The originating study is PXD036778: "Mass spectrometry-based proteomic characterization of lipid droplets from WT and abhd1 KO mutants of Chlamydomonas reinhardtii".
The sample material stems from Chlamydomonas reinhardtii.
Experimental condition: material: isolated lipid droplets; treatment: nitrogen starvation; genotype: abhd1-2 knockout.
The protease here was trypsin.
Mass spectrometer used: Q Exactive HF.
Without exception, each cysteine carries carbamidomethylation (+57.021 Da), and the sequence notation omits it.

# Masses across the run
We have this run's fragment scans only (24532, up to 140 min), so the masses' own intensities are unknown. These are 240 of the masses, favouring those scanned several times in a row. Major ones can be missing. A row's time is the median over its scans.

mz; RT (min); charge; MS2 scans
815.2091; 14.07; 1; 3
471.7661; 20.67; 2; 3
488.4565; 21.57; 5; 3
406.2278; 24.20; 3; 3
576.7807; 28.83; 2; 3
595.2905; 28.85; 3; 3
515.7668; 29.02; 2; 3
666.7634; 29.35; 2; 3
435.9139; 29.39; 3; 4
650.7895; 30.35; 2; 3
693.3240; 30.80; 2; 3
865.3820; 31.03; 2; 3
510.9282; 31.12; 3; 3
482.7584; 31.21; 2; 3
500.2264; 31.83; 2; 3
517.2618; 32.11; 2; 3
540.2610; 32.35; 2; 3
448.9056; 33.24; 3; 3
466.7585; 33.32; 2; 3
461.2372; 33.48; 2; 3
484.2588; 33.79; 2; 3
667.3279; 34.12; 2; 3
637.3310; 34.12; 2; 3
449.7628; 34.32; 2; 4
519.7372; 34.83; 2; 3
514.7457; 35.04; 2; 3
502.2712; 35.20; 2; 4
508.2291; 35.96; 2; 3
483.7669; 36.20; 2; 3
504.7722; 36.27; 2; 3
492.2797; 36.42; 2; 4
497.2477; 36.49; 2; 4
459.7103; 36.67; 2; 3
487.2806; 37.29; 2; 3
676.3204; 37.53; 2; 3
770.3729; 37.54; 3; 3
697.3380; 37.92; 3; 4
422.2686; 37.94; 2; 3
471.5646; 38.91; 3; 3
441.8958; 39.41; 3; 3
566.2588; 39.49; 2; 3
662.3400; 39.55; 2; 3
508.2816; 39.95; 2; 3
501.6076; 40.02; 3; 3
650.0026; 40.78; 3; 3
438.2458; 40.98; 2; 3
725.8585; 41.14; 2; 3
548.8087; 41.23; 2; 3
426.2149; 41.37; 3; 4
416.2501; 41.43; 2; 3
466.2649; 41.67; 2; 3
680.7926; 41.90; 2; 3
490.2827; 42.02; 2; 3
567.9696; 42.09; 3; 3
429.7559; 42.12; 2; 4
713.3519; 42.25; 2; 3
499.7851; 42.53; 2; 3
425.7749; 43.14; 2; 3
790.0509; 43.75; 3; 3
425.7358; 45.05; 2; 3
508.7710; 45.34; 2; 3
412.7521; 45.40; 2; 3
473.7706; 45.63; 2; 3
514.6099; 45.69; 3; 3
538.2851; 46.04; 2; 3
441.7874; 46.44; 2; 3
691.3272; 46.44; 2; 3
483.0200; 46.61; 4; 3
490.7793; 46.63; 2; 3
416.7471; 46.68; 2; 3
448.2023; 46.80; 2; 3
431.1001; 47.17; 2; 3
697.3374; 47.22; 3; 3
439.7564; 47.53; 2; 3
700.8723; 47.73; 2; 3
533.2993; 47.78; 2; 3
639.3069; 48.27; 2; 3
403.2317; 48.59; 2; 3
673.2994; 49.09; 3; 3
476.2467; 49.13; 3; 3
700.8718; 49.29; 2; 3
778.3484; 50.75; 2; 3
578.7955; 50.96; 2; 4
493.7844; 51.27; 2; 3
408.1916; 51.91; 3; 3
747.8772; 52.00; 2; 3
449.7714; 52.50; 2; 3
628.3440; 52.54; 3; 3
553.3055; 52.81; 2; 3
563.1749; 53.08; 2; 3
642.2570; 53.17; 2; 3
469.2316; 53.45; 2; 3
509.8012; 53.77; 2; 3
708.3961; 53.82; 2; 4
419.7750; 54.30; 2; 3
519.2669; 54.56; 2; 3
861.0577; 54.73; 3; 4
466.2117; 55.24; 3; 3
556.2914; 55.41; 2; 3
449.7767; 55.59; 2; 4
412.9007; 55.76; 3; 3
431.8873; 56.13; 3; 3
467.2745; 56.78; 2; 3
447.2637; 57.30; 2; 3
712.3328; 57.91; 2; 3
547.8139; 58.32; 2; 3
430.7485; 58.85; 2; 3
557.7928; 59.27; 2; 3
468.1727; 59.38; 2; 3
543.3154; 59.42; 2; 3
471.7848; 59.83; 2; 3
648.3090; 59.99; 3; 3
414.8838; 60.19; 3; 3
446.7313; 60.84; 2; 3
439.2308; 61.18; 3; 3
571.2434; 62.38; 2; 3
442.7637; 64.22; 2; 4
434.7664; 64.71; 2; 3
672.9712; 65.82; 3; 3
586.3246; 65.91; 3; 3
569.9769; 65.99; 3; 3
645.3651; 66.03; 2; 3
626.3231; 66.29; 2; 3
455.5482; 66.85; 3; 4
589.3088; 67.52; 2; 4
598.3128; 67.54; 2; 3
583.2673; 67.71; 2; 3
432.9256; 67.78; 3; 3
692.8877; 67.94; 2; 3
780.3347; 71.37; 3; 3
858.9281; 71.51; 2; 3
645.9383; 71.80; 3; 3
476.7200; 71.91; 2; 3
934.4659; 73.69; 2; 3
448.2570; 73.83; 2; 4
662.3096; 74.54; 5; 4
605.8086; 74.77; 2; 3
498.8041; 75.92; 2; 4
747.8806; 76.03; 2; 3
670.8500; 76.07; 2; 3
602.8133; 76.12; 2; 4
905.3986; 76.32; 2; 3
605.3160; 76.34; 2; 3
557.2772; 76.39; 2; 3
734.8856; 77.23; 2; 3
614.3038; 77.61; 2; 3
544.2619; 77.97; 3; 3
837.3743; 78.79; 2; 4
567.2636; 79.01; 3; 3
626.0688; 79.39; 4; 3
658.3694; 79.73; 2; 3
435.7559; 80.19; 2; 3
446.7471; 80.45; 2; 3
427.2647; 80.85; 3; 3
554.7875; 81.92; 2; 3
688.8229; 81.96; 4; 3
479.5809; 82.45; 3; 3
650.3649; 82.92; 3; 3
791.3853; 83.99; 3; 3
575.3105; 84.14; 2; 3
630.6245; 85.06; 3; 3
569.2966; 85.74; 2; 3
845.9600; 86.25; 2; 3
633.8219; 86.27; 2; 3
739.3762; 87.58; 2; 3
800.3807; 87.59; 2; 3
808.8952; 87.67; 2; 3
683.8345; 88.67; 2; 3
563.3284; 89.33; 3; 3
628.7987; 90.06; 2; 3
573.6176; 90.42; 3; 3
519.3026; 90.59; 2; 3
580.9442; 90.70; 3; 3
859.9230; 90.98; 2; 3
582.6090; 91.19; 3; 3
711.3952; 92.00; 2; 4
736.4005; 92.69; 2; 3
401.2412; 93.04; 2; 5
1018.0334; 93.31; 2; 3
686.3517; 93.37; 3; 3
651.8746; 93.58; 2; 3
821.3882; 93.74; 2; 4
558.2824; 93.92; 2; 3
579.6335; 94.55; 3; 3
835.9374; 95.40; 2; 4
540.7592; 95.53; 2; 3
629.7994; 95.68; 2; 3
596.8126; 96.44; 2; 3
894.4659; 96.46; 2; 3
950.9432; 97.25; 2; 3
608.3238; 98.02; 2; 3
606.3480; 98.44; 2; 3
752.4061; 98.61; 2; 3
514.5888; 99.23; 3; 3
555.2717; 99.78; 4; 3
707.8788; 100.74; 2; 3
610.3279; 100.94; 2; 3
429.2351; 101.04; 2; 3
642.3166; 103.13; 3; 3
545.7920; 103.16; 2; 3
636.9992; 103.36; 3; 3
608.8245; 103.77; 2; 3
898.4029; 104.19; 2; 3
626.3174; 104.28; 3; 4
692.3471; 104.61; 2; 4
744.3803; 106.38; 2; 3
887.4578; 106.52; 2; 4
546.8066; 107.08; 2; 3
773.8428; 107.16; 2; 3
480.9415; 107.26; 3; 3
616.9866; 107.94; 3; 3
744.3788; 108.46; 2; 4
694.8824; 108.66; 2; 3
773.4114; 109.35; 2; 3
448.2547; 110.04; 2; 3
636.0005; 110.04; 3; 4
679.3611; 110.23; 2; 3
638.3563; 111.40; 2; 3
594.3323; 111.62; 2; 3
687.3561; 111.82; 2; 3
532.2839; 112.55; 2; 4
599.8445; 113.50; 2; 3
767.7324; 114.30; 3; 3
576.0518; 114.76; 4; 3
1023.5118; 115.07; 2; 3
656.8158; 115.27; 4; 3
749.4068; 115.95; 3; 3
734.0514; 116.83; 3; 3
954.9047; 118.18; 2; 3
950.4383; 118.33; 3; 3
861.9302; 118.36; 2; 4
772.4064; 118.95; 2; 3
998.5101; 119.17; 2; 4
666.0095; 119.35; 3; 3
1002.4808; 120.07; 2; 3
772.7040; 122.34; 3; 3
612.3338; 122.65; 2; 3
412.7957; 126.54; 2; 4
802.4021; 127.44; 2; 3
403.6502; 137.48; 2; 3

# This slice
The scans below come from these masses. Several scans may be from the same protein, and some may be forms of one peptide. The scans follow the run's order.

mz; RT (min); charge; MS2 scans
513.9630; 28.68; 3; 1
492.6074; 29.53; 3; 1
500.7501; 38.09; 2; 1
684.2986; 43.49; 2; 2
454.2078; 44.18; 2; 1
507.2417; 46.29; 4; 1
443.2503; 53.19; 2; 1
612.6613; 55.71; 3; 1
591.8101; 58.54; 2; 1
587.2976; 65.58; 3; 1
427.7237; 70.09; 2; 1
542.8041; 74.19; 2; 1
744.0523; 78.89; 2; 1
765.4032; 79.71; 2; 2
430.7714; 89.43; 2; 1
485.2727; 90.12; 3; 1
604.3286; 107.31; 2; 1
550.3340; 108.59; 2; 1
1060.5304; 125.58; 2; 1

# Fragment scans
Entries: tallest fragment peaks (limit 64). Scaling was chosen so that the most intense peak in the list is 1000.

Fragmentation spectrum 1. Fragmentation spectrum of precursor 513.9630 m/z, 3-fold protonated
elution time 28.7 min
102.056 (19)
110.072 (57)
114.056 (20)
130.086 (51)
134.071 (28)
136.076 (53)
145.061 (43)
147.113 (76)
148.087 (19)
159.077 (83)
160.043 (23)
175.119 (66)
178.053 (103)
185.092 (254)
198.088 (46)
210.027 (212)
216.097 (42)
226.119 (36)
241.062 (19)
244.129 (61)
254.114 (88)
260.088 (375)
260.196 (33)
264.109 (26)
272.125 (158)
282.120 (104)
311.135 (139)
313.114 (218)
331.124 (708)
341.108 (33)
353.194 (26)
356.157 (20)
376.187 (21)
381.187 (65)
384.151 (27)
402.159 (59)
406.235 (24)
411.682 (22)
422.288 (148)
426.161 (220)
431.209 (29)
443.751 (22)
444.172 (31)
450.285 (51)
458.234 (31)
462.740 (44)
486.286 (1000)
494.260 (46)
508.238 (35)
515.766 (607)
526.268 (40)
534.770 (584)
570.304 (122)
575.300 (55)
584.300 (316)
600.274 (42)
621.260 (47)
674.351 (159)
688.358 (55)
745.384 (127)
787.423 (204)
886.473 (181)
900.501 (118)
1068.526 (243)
Labelled peaks: y1 +K at 147.113, y2 +I at 260.196, b2 +GS at 145.061, b3 +H at 282.120, b4 +V at 381.187, b6 +HR at 674.351, b10 at 1068.526, b10^2 at 534.770, b11^2 +V at 584.300, y1-NH3 at 130.086, b3-H2O at 264.109, b11-H2O^2 at 575.300, a4 at 353.194, int PPAEV at 494.260, E immonium at 102.056, H immonium at 110.072
Rank 1: GSHVHRPPAEVLIK (99%)

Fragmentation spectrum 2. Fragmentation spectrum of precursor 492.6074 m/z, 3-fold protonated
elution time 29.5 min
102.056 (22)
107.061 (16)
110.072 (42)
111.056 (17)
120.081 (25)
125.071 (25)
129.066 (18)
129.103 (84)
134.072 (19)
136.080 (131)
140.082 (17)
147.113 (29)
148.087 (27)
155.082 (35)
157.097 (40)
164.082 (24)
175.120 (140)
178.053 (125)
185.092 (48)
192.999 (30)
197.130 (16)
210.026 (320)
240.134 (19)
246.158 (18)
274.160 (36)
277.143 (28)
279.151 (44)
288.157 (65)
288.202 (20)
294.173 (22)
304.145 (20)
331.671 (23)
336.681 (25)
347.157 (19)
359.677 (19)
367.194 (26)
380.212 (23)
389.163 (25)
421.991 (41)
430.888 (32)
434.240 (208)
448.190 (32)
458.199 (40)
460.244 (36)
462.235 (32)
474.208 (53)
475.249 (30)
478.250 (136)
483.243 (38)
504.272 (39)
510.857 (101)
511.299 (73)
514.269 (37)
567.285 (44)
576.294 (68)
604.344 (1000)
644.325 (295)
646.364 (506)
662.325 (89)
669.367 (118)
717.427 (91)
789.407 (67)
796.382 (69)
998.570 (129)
Labelled peaks: y1 +R at 175.120, y2 +A at 246.158, y4 +ST at 434.240, y5^2 +L at 274.160, y6 +G at 604.344, y7 +I at 717.427, y10 +PSP at 998.570, y12^2 +HR at 646.364, b2 +SP at 185.092, b4 +HR at 478.250, b5^2 +P at 288.157, b6 +S at 662.325, b6^2 at 331.671, b3-H2O at 304.145, b4-H2O at 460.244, b5-H2O^2 at 279.151, b6-H2O at 644.325, a2 at 157.097, H immonium at 110.072
Rank 1: SPHRPSPIGLSTAR (99%)

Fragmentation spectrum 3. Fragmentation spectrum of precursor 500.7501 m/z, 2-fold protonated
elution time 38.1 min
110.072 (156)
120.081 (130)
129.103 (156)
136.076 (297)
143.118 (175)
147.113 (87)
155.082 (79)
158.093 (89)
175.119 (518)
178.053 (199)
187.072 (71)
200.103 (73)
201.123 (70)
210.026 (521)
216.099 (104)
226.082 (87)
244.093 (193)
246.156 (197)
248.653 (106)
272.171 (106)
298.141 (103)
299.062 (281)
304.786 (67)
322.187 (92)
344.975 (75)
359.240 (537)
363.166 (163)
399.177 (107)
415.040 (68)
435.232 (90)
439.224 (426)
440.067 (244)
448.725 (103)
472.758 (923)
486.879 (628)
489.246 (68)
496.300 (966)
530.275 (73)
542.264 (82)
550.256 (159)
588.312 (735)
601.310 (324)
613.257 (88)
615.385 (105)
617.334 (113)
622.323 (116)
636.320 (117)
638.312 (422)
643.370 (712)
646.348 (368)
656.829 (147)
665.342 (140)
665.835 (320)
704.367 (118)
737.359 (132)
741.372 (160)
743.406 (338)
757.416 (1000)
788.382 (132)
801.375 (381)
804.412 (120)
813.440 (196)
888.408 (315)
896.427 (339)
Labelled peaks: y1 +R at 175.119, y2 +A at 246.156, y3 +I at 359.240, y4 +H at 496.300, y4^2 at 248.653, y5 +F at 643.370, y5^2 at 322.187, y6 +N at 757.416, b2 +NE at 244.093, y1-NH3 at 158.093, b2-H2O at 226.082, a2 at 216.099, int NFH at 399.177, H immonium at 110.072, F immonium at 120.081
Rank 1: NENFHIAR (99%)

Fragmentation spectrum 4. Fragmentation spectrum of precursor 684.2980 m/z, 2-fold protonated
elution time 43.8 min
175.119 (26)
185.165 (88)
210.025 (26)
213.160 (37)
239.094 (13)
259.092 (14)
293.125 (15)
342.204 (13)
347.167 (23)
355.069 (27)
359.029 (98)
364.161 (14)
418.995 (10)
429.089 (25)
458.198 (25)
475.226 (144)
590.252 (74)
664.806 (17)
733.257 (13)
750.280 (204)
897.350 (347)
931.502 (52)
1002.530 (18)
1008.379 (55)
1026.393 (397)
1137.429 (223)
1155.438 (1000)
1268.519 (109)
Labelled peaks: y1 +R at 175.119, y3 +GD at 347.167, y4 +Q at 475.226, y5 +D at 590.252, y6 +C at 750.280, y7 +F at 897.350, y8 +E at 1026.393, y9 +E at 1155.438, y10 +I at 1268.519, b2 +VI at 213.160, b3 +E at 342.204, y4-NH3 at 458.198, y6-NH3 at 733.257, y8-H2O at 1008.379, y9-H2O at 1137.429, a2 at 185.165, int EE at 259.092
Rank 1: VIEEFCDQGDR (99%)

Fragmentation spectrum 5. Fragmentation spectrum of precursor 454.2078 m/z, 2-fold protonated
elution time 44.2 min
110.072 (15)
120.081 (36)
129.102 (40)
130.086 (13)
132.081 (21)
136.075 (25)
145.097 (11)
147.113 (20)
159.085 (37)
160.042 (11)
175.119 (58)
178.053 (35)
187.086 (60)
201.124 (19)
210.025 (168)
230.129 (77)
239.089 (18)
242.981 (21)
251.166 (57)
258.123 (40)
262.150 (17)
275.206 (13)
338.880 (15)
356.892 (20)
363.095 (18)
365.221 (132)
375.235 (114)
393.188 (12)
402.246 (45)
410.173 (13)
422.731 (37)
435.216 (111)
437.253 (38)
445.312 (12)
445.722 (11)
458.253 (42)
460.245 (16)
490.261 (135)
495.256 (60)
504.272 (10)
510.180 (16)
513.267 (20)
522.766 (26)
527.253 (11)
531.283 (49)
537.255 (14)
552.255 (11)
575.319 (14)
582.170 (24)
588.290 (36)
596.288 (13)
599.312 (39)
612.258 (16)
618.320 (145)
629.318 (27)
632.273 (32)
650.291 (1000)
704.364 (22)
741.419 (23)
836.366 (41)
Labelled peaks: y1 +R at 175.119, y3 +SI at 375.235, y4 +D at 490.261, y5 +C at 650.291, y6 +W at 836.366, b2 +AW at 258.123, y6-NH3^2 at 410.173, a2 at 230.129, int SI at 201.124, int CDS at 363.095
Rank 1: AWCDSIR (99%)

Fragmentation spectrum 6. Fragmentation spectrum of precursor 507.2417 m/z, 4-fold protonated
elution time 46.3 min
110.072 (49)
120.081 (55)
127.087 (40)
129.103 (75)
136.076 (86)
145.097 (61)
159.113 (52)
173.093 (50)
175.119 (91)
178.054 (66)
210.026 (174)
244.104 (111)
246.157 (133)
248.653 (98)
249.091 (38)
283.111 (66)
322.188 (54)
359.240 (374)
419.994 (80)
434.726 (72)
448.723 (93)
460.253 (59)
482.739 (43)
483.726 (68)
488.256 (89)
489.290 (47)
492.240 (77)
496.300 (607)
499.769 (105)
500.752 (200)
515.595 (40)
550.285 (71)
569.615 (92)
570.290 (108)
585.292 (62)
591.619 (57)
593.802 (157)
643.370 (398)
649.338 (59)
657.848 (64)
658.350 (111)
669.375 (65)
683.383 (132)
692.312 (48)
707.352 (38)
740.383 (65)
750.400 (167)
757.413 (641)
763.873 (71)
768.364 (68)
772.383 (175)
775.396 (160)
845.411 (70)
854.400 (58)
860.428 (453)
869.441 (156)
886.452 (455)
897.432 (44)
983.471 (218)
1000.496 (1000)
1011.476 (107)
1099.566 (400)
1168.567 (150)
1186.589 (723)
Against scan 3, the neutral mass is about 1025.45 Da heavier. Recurring here: that scan's y1, y2, y3, y4, y4^2, y5, y5^2 and y6.
Labelled peaks: y1 +R at 175.119, y2 +A at 246.157, y3 +I at 359.240, y4 +H at 496.300, y4^2 at 248.653, y5 +F at 643.370, y5^2 at 322.188, y6 +N at 757.413, y7 +E at 886.452, y8 +N at 1000.496, y8^2 at 500.752, y9 +V at 1099.566, y9^2 at 550.285, y10 +S at 1186.589, y10^2 at 593.802, y11^2 +K at 657.848, y13^2 +ND at 772.383, y14^3 +Y at 569.615, b2 +AT at 173.093, y6-NH3 at 740.383, y7-H2O^2 at 434.726, y8-NH3 at 983.471, y8-NH3^2 at 492.240, y10-NH3^2 at 585.292, y11-NH3^2 at 649.338, y13-NH3^2 at 763.873, y14-NH3^2 at 845.411, a2 at 145.097, int TM(ox) at 249.091, H immonium at 110.072, F immonium at 120.081, Y immonium at 136.076
Rank 1: ATM(ox)YNDKSVNENFHIAR (99%)

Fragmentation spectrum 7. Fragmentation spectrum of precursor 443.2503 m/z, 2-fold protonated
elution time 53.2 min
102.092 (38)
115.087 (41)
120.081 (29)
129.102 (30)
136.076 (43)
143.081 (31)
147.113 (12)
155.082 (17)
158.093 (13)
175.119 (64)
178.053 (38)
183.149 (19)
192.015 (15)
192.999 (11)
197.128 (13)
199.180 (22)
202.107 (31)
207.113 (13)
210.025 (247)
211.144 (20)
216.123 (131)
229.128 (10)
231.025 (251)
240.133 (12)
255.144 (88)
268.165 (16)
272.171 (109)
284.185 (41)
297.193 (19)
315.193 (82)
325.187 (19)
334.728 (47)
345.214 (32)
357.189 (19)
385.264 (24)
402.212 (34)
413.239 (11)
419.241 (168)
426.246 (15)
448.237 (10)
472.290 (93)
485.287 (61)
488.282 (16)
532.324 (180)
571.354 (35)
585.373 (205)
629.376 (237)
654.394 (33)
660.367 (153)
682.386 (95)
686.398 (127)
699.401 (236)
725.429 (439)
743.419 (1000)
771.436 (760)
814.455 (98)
Labelled peaks: y1 +R at 175.119, y2 +P at 272.171, y3 +F at 419.241, y4 +L at 532.324, y5 +P at 629.376, y5^2 at 315.193, y6 +G at 686.398, y7 +G at 743.419, y8 +A at 814.455, b2 +AA at 143.081, y1-NH3 at 158.093, y2-NH3 at 255.144, y3-NH3 at 402.212, a2 at 115.087, int GP at 155.082, int PL-CO at 183.149, int PL at 211.144, int GPL at 268.165, int GGPL at 325.187, F immonium at 120.081
Rank 1: AAGGPLFPR (99%)

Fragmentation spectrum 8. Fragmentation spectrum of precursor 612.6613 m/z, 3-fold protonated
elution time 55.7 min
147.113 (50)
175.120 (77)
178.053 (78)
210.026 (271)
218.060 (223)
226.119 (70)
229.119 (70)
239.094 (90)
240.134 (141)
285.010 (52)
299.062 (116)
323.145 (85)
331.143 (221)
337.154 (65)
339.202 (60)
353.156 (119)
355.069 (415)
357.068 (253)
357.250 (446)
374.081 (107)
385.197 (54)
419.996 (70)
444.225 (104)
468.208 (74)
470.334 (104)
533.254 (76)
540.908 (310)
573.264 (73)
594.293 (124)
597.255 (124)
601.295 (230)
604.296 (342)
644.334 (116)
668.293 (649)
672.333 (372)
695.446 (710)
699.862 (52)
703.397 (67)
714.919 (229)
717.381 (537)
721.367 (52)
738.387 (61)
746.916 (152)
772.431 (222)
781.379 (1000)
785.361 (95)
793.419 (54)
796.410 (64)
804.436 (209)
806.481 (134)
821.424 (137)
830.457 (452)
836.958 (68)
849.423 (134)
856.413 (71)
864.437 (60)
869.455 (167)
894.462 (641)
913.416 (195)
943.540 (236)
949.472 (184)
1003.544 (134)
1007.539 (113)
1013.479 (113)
Labelled peaks: y1 +K at 147.113, y3 +PL at 357.250, y4 +L at 470.334, y6 +PQ at 695.446, y13^2 at 746.916, y14^2 +D at 804.436, b2 +VE at 229.119, b5 +DTR at 601.295, b6 +A at 672.333, b7^2 +P at 385.197, b9 +PM(ox) at 1013.479, y7-NH3 at 806.481, y13-CH4SO^2 at 714.919, y14-CH4SO^2 at 772.431, b9-CH4SO at 949.472, a6 at 644.334, int PQL at 339.202
Rank 1: VEDTRAPPM(ox)QPQLPLK (99%)

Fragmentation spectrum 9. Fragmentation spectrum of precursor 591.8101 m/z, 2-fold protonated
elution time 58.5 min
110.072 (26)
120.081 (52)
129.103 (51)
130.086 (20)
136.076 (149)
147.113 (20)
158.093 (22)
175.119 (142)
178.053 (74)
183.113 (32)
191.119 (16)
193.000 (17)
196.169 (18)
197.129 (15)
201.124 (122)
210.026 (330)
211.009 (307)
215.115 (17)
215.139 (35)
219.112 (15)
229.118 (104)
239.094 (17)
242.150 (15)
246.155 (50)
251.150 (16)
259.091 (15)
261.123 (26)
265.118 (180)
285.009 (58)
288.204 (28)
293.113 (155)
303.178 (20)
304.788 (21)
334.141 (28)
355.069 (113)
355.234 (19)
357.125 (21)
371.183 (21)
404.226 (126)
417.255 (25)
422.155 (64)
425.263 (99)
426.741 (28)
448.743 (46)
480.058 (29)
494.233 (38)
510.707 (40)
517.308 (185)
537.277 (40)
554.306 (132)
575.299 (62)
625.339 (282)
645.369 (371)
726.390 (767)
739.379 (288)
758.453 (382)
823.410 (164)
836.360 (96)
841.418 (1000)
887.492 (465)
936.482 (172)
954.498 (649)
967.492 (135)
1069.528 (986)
Labelled peaks: y1 +R at 175.119, y2 +L at 288.204, y3 +H at 425.263, y4 +E at 554.306, y5 +A at 625.339, y6 +T at 726.390, y7 +D at 841.418, y8 +L at 954.498, y9 +D at 1069.528, b2 +ID at 229.118, y1-NH3 at 158.093, y4-NH3 at 537.277, y7-H2O at 823.410, y8-H2O at 936.482, a2 at 201.124, int HL at 251.150, H immonium at 110.072
Rank 1: IDLDTAEHLR (99%)
Probable co-eluting peptide: YEELQITAGR/2 at m/z 590.30, with b2 at 293.113, y3 at 303.178, y4 at 404.226, b3 at 422.155, y5 at 517.308, y6 at 645.369, y7 at 758.453, y8 at 887.492

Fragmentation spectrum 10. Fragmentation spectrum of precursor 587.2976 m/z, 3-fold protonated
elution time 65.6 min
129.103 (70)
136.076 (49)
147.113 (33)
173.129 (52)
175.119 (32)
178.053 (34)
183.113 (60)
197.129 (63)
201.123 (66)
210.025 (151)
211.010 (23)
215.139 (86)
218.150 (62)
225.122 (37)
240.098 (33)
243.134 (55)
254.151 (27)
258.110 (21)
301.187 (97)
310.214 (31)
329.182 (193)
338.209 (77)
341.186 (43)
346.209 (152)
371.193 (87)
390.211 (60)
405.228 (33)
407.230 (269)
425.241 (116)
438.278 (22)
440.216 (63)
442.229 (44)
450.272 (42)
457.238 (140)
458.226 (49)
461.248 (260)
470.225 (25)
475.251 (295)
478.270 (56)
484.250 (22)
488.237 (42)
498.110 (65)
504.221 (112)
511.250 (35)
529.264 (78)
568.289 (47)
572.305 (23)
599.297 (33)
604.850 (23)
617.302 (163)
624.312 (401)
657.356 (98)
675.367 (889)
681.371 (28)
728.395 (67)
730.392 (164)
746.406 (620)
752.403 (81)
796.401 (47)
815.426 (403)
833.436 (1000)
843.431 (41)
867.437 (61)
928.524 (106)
Labelled peaks: y1 +R at 175.119, y3 +SQ at 390.211, y4 +A at 461.248, y5 +Y at 624.312, y6 +K at 752.403, y7 +D at 867.437, b5 at 504.221, b6 +L at 617.302, b7 +I at 730.392, b6-H2O at 599.297, Y immonium at 136.076
Rank 1: (pyro)-QTPGHLIYDKYASQR (99%)

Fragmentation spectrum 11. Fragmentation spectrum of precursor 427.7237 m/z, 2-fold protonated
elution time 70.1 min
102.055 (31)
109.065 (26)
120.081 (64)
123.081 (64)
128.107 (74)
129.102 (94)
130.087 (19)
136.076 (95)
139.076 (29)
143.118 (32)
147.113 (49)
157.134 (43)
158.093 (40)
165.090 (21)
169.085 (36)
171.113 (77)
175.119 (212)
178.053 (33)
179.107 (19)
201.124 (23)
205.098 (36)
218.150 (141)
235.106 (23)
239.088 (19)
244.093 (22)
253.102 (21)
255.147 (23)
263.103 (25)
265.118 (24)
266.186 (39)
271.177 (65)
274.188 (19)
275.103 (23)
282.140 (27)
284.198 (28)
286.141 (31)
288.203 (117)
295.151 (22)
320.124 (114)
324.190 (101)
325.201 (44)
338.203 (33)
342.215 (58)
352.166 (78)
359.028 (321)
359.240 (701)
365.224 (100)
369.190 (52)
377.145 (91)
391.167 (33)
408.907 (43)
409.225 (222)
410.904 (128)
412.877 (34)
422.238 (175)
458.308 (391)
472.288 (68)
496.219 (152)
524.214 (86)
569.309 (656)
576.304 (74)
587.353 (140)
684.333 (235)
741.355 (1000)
Labelled peaks: y1 +K at 147.113, y2 +A at 218.150, y3 +F at 365.224, y4 +G at 422.238, y5 +F at 569.309, y6 +D at 684.333, y7 +G at 741.355, b2 +LG at 171.113, b3 +D at 286.141, y1-H2O at 129.102, y1-NH3 at 130.087, y2-NH3 at 201.124, a2 at 143.118, int GDF at 320.124, int FGF at 352.166, int GDFG at 377.145, F immonium at 120.081
Rank 1: LGDFGFAK (99%)

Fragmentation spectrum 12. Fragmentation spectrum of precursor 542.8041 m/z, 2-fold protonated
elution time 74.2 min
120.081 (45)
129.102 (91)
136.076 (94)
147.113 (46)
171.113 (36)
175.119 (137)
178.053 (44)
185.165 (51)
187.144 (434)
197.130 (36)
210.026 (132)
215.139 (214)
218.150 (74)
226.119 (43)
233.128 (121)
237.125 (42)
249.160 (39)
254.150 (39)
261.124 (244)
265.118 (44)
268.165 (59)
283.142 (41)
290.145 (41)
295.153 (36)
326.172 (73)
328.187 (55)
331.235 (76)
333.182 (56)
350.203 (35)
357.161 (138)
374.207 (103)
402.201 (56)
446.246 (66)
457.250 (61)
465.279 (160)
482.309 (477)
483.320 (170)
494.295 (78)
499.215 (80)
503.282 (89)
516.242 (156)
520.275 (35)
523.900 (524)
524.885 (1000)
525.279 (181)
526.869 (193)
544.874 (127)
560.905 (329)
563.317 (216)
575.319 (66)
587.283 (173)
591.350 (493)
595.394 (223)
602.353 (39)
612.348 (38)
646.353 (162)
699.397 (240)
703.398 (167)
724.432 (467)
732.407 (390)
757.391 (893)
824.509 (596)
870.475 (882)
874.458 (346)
Labelled peaks: y1 +R at 175.119, y2 +D at 290.145, y4 +PE at 516.242, y5 +A at 587.283, y7 +GL at 757.391, y8 +L at 870.475, b2 +TL at 215.139, y4-NH3 at 499.215, b2-H2O at 197.130, a2 at 187.144
Rank 1: TLLGLAPEDR (99%)

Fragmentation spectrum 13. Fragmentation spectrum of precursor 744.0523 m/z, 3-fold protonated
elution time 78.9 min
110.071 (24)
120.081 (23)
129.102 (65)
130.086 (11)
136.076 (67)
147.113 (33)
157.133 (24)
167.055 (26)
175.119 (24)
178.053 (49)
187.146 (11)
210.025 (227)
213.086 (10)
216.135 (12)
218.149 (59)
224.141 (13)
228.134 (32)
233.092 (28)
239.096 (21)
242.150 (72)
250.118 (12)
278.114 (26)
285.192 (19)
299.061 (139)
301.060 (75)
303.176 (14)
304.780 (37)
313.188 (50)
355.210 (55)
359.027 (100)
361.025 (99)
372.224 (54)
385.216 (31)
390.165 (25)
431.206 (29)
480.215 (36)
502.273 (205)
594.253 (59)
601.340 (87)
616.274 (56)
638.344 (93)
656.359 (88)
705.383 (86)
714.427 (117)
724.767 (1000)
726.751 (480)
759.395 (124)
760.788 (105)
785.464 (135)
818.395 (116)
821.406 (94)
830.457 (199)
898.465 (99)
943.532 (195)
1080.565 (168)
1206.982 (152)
Labelled peaks: y1 +K at 147.113, y2 +A at 218.149, y3 +H at 355.210, y4 +F at 502.273, y5 +V at 601.340, y6 +L at 714.427, y7 +A at 785.464, b3 +ALG at 242.150, b4 +A at 313.188, y1-H2O at 129.102, y1-NH3 at 130.086, b3-H2O at 224.141, a2 at 157.133, a4 at 285.192, H immonium at 110.071, F immonium at 120.081
Rank 1: ALGAVQTSN(deam)GTGTANTALVFHAK (75%); or ALGAVQTSNGTGTAN(deam)TALVFHAK (10%)

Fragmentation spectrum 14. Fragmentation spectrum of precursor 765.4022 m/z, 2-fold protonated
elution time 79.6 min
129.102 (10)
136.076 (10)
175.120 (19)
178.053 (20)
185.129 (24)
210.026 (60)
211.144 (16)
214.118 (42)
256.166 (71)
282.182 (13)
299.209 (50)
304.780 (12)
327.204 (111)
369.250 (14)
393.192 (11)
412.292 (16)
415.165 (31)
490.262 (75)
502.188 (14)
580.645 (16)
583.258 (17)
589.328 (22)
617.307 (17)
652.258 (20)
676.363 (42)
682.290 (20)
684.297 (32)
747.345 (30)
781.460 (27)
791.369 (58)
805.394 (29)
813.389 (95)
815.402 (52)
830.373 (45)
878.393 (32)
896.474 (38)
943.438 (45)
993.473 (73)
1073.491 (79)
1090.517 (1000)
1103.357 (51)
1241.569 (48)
Labelled peaks: y4 at 490.262, y5 +V at 589.328, y6 +S at 676.363, y9 +GME at 993.473, y10 +P at 1090.517, b2 +IA at 185.129, b3 +A at 256.166, b4 +A at 327.204, y1-H2O at 129.102, y10-NH3 at 1073.491, a4 at 299.209, int LP at 211.144, int AAA at 214.118, int ALP at 282.182, int PGME at 415.165
Rank 1: IAAALPGMESVTQNK (99%)

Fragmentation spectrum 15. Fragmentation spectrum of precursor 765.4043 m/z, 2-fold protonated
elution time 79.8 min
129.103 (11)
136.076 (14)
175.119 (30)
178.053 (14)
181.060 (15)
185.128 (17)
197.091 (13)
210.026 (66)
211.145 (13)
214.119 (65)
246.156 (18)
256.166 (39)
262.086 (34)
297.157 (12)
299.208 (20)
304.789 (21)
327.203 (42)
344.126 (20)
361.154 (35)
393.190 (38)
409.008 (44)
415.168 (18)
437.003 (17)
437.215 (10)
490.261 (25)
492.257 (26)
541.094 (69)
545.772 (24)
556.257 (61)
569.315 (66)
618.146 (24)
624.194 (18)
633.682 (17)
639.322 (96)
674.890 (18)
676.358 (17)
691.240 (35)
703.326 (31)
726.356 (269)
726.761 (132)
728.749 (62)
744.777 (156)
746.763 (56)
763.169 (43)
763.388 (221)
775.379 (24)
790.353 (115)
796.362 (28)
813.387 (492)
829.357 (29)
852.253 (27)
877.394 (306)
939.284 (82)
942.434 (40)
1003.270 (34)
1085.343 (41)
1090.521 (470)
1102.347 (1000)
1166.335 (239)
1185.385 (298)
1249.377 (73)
The same precursor as scan 14 and at about the same time. The peaks in common include scan 14's b2, b3, b4, y4, y6 and y10.
Labelled peaks: y4 at 490.261, y6 +SV at 676.358, y10 at 1090.521, b2 +IA at 185.128, b3 +A at 256.166, b4 +A at 327.203, y1-H2O at 129.103, a4 at 299.208
Rank 1: IAAALPGMESVTQNK (90%)

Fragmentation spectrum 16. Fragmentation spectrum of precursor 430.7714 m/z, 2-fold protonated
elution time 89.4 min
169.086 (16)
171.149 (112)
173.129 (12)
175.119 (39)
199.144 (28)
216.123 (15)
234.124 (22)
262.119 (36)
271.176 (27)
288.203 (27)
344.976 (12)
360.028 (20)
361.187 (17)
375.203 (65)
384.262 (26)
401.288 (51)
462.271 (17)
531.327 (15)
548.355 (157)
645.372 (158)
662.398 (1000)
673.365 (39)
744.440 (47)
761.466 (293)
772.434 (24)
Labelled peaks: y1 +R at 175.119, y2 +L at 288.203, y3 +L at 401.288, y4 +F at 548.355, y5 +N at 662.398, y6 +V at 761.466, b2 +VV at 199.144, y2-NH3 at 271.176, y3-NH3 at 384.262, y4-NH3 at 531.327, y5-NH3 at 645.372, y6-NH3 at 744.440, a2 at 171.149, int NF-CO at 234.124, int NF at 262.119, int VNF at 361.187, int NFL at 375.203
Rank 1: VVNFLLR (99%)

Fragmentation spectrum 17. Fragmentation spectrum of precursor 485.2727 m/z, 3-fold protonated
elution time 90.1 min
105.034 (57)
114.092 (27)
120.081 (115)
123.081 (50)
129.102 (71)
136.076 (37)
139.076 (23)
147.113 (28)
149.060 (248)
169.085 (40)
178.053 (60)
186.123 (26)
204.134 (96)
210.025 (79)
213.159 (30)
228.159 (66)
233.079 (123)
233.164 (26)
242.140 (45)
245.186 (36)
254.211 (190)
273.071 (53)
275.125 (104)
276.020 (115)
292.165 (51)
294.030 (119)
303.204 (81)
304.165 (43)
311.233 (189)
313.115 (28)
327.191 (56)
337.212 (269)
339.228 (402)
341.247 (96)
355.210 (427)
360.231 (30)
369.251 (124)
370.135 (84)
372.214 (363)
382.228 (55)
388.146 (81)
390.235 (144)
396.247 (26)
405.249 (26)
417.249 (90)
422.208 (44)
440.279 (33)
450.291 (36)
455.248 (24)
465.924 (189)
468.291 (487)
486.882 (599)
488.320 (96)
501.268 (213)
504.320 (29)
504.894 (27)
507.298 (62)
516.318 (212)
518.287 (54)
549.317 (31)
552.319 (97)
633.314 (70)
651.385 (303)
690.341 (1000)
Labelled peaks: y1 +K at 147.113, y2 +G at 204.134, y3 +V at 303.204, y4 +S at 390.235, y5 +Q at 518.287, y6 +D at 633.314, y7 +G at 690.341, b2 +YK at 292.165, b3 +L at 405.249, b4 +V at 504.320, b5 +F at 651.385, y1-H2O at 129.102, y2-H2O at 186.123, y5-NH3 at 501.268, int LVF at 360.231, int GDQS at 388.146, int VFLG at 417.249, int KLVF at 488.320, F immonium at 120.081, Y immonium at 136.076
Rank 1: YKLVFLGDQSVGK (99%)

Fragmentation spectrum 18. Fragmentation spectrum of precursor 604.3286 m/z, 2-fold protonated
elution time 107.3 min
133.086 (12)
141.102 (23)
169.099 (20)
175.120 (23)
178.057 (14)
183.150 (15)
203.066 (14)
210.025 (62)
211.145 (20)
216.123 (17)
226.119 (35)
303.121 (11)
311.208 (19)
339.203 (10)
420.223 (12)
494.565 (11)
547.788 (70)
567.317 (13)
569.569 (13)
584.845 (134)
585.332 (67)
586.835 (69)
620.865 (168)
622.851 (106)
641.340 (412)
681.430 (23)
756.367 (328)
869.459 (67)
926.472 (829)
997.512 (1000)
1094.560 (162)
Labelled peaks: y1 +R at 175.120, y5 at 641.340, y6 +D at 756.367, y7 +L at 869.459, y8 +G at 926.472, y9 +A at 997.512, y10 +P at 1094.560, y10^2 at 547.788, b2 +LP at 211.145, b4 +AG at 339.203, b6 +LD at 567.317, y3-NH3 at 420.223, a2 at 183.150, a4 at 311.208, int PA-CO at 141.102, int PA at 169.099, int PAG at 226.119
Rank 1: LPAGLDGFYVR (99%)

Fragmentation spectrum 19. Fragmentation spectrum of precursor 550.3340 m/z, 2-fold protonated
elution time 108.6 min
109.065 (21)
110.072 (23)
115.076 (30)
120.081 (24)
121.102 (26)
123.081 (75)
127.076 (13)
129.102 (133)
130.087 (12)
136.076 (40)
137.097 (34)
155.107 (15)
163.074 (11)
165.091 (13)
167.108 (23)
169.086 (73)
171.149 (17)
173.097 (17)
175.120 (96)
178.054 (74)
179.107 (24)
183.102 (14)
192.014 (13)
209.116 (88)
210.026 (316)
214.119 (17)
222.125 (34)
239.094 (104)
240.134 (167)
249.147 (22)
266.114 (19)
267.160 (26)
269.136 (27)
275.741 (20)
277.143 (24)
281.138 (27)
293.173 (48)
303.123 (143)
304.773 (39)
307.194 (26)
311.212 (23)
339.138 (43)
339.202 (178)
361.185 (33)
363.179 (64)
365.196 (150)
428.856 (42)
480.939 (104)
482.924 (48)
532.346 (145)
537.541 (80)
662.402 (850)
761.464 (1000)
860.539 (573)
Against scan 16, the neutral mass is about 239.13 Da heavier. Recurring here: that scan's y1, y5 and y6.
Labelled peaks: y1 +R at 175.120, y5 at 662.402, y6 +V at 761.464, y7 +V at 860.539, b2 +(pyro)-QK at 240.134, b3 +V at 339.202, b2-H2O at 222.125, a3 at 311.212, int VN at 214.119, F immonium at 120.081
Rank 1: (pyro)-QKVVNFLLR (90%)

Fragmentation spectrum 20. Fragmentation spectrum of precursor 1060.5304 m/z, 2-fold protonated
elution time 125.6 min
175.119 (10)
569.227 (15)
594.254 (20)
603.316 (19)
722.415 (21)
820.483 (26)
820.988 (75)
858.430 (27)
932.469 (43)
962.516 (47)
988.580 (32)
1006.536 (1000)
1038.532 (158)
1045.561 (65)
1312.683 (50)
Labelled peaks: none made
Rank 1: none found

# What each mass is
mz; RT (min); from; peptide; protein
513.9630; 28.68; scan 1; GSHVHRPPAEVLIK; CL-PK2
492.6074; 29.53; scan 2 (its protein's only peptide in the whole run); SPHRPSPIGLSTAR; TsaA-like domain-containing protein (A0A2K3CXE9) (rests on one peptide)
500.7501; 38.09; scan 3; NENFHIAR; Phosphodiesterase (A0A2K3D180)
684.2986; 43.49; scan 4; VIEEFCDQGDR; Phosphodiesterase (A0A2K3D180)
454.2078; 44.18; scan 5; AWCDSIR; Phosphodiesterase (A0A2K3D180)
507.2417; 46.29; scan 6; ATM(ox)YNDKSVNENFHIAR; Phosphodiesterase (A0A2K3D180)
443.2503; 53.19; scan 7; AAGGPLFPR; carotenoid 9,10-dioxygenase (A8J2Q9)
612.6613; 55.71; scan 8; VEDTRAPPM(ox)QPQLPLK; Phosphodiesterase (A0A2K3D180)
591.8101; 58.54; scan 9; IDLDTAEHLR; Phosphodiesterase (A0A2K3D180)
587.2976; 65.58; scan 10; (pyro)-QTPGHLIYDKYASQR; Phosphodiesterase (A0A2K3D180)
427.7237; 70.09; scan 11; LGDFGFAK; CL-PK2
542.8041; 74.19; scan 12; TLLGLAPEDR; Nitroreductase domain-containing protein (A0A2K3DBM0)
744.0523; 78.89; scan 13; ALGAVQTSN(deam)GTGTANTALVFHAK (uncertain); carotenoid 9,10-dioxygenase (A8J2Q9)
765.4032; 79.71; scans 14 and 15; IAAALPGMESVTQNK; Uncharacterized protein (A8HN42)
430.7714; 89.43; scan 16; VVNFLLR; Phosphodiesterase (A0A2K3D180)
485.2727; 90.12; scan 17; YKLVFLGDQSVGK; Uncharacterized protein (A8HN42)
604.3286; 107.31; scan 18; LPAGLDGFYVR; carotenoid 9,10-dioxygenase (A8J2Q9)
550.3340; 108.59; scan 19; (pyro)-QKVVNFLLR; Phosphodiesterase (A0A2K3D180)
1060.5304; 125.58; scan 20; unassigned; -

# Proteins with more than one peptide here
- Scans 1 and 11: 2 peptides of cGMP-dependent protein kinase (CL-PK2, Q9FXQ0). These scans cover residues 311-324 and 536-543 of its 718 residues.
- Scans 3, 4, 5, 6, 8, 9, 10, 16 and 19: 9 peptides of Phosphodiesterase (CHLRE_13g603000v5, A0A2K3D180). These scans cover residues 27-36, 87-101, 103-109, 153-161, 233-249, 343-353 and 457-472 of its 484 residues.
- Scans 7, 13 and 18: 3 peptides of carotenoid 9,10-dioxygenase (CHLRE_03g149650v5, A8J2Q9). These scans cover residues 88-98, 147-155 and 176-198 of its 613 residues.
- Scans 14, 15 and 17: 2 peptides of Uncharacterized protein (CHLRE_01g047550v5, A8HN42). These scans cover residues 12-24 and 168-182 of its 211 residues.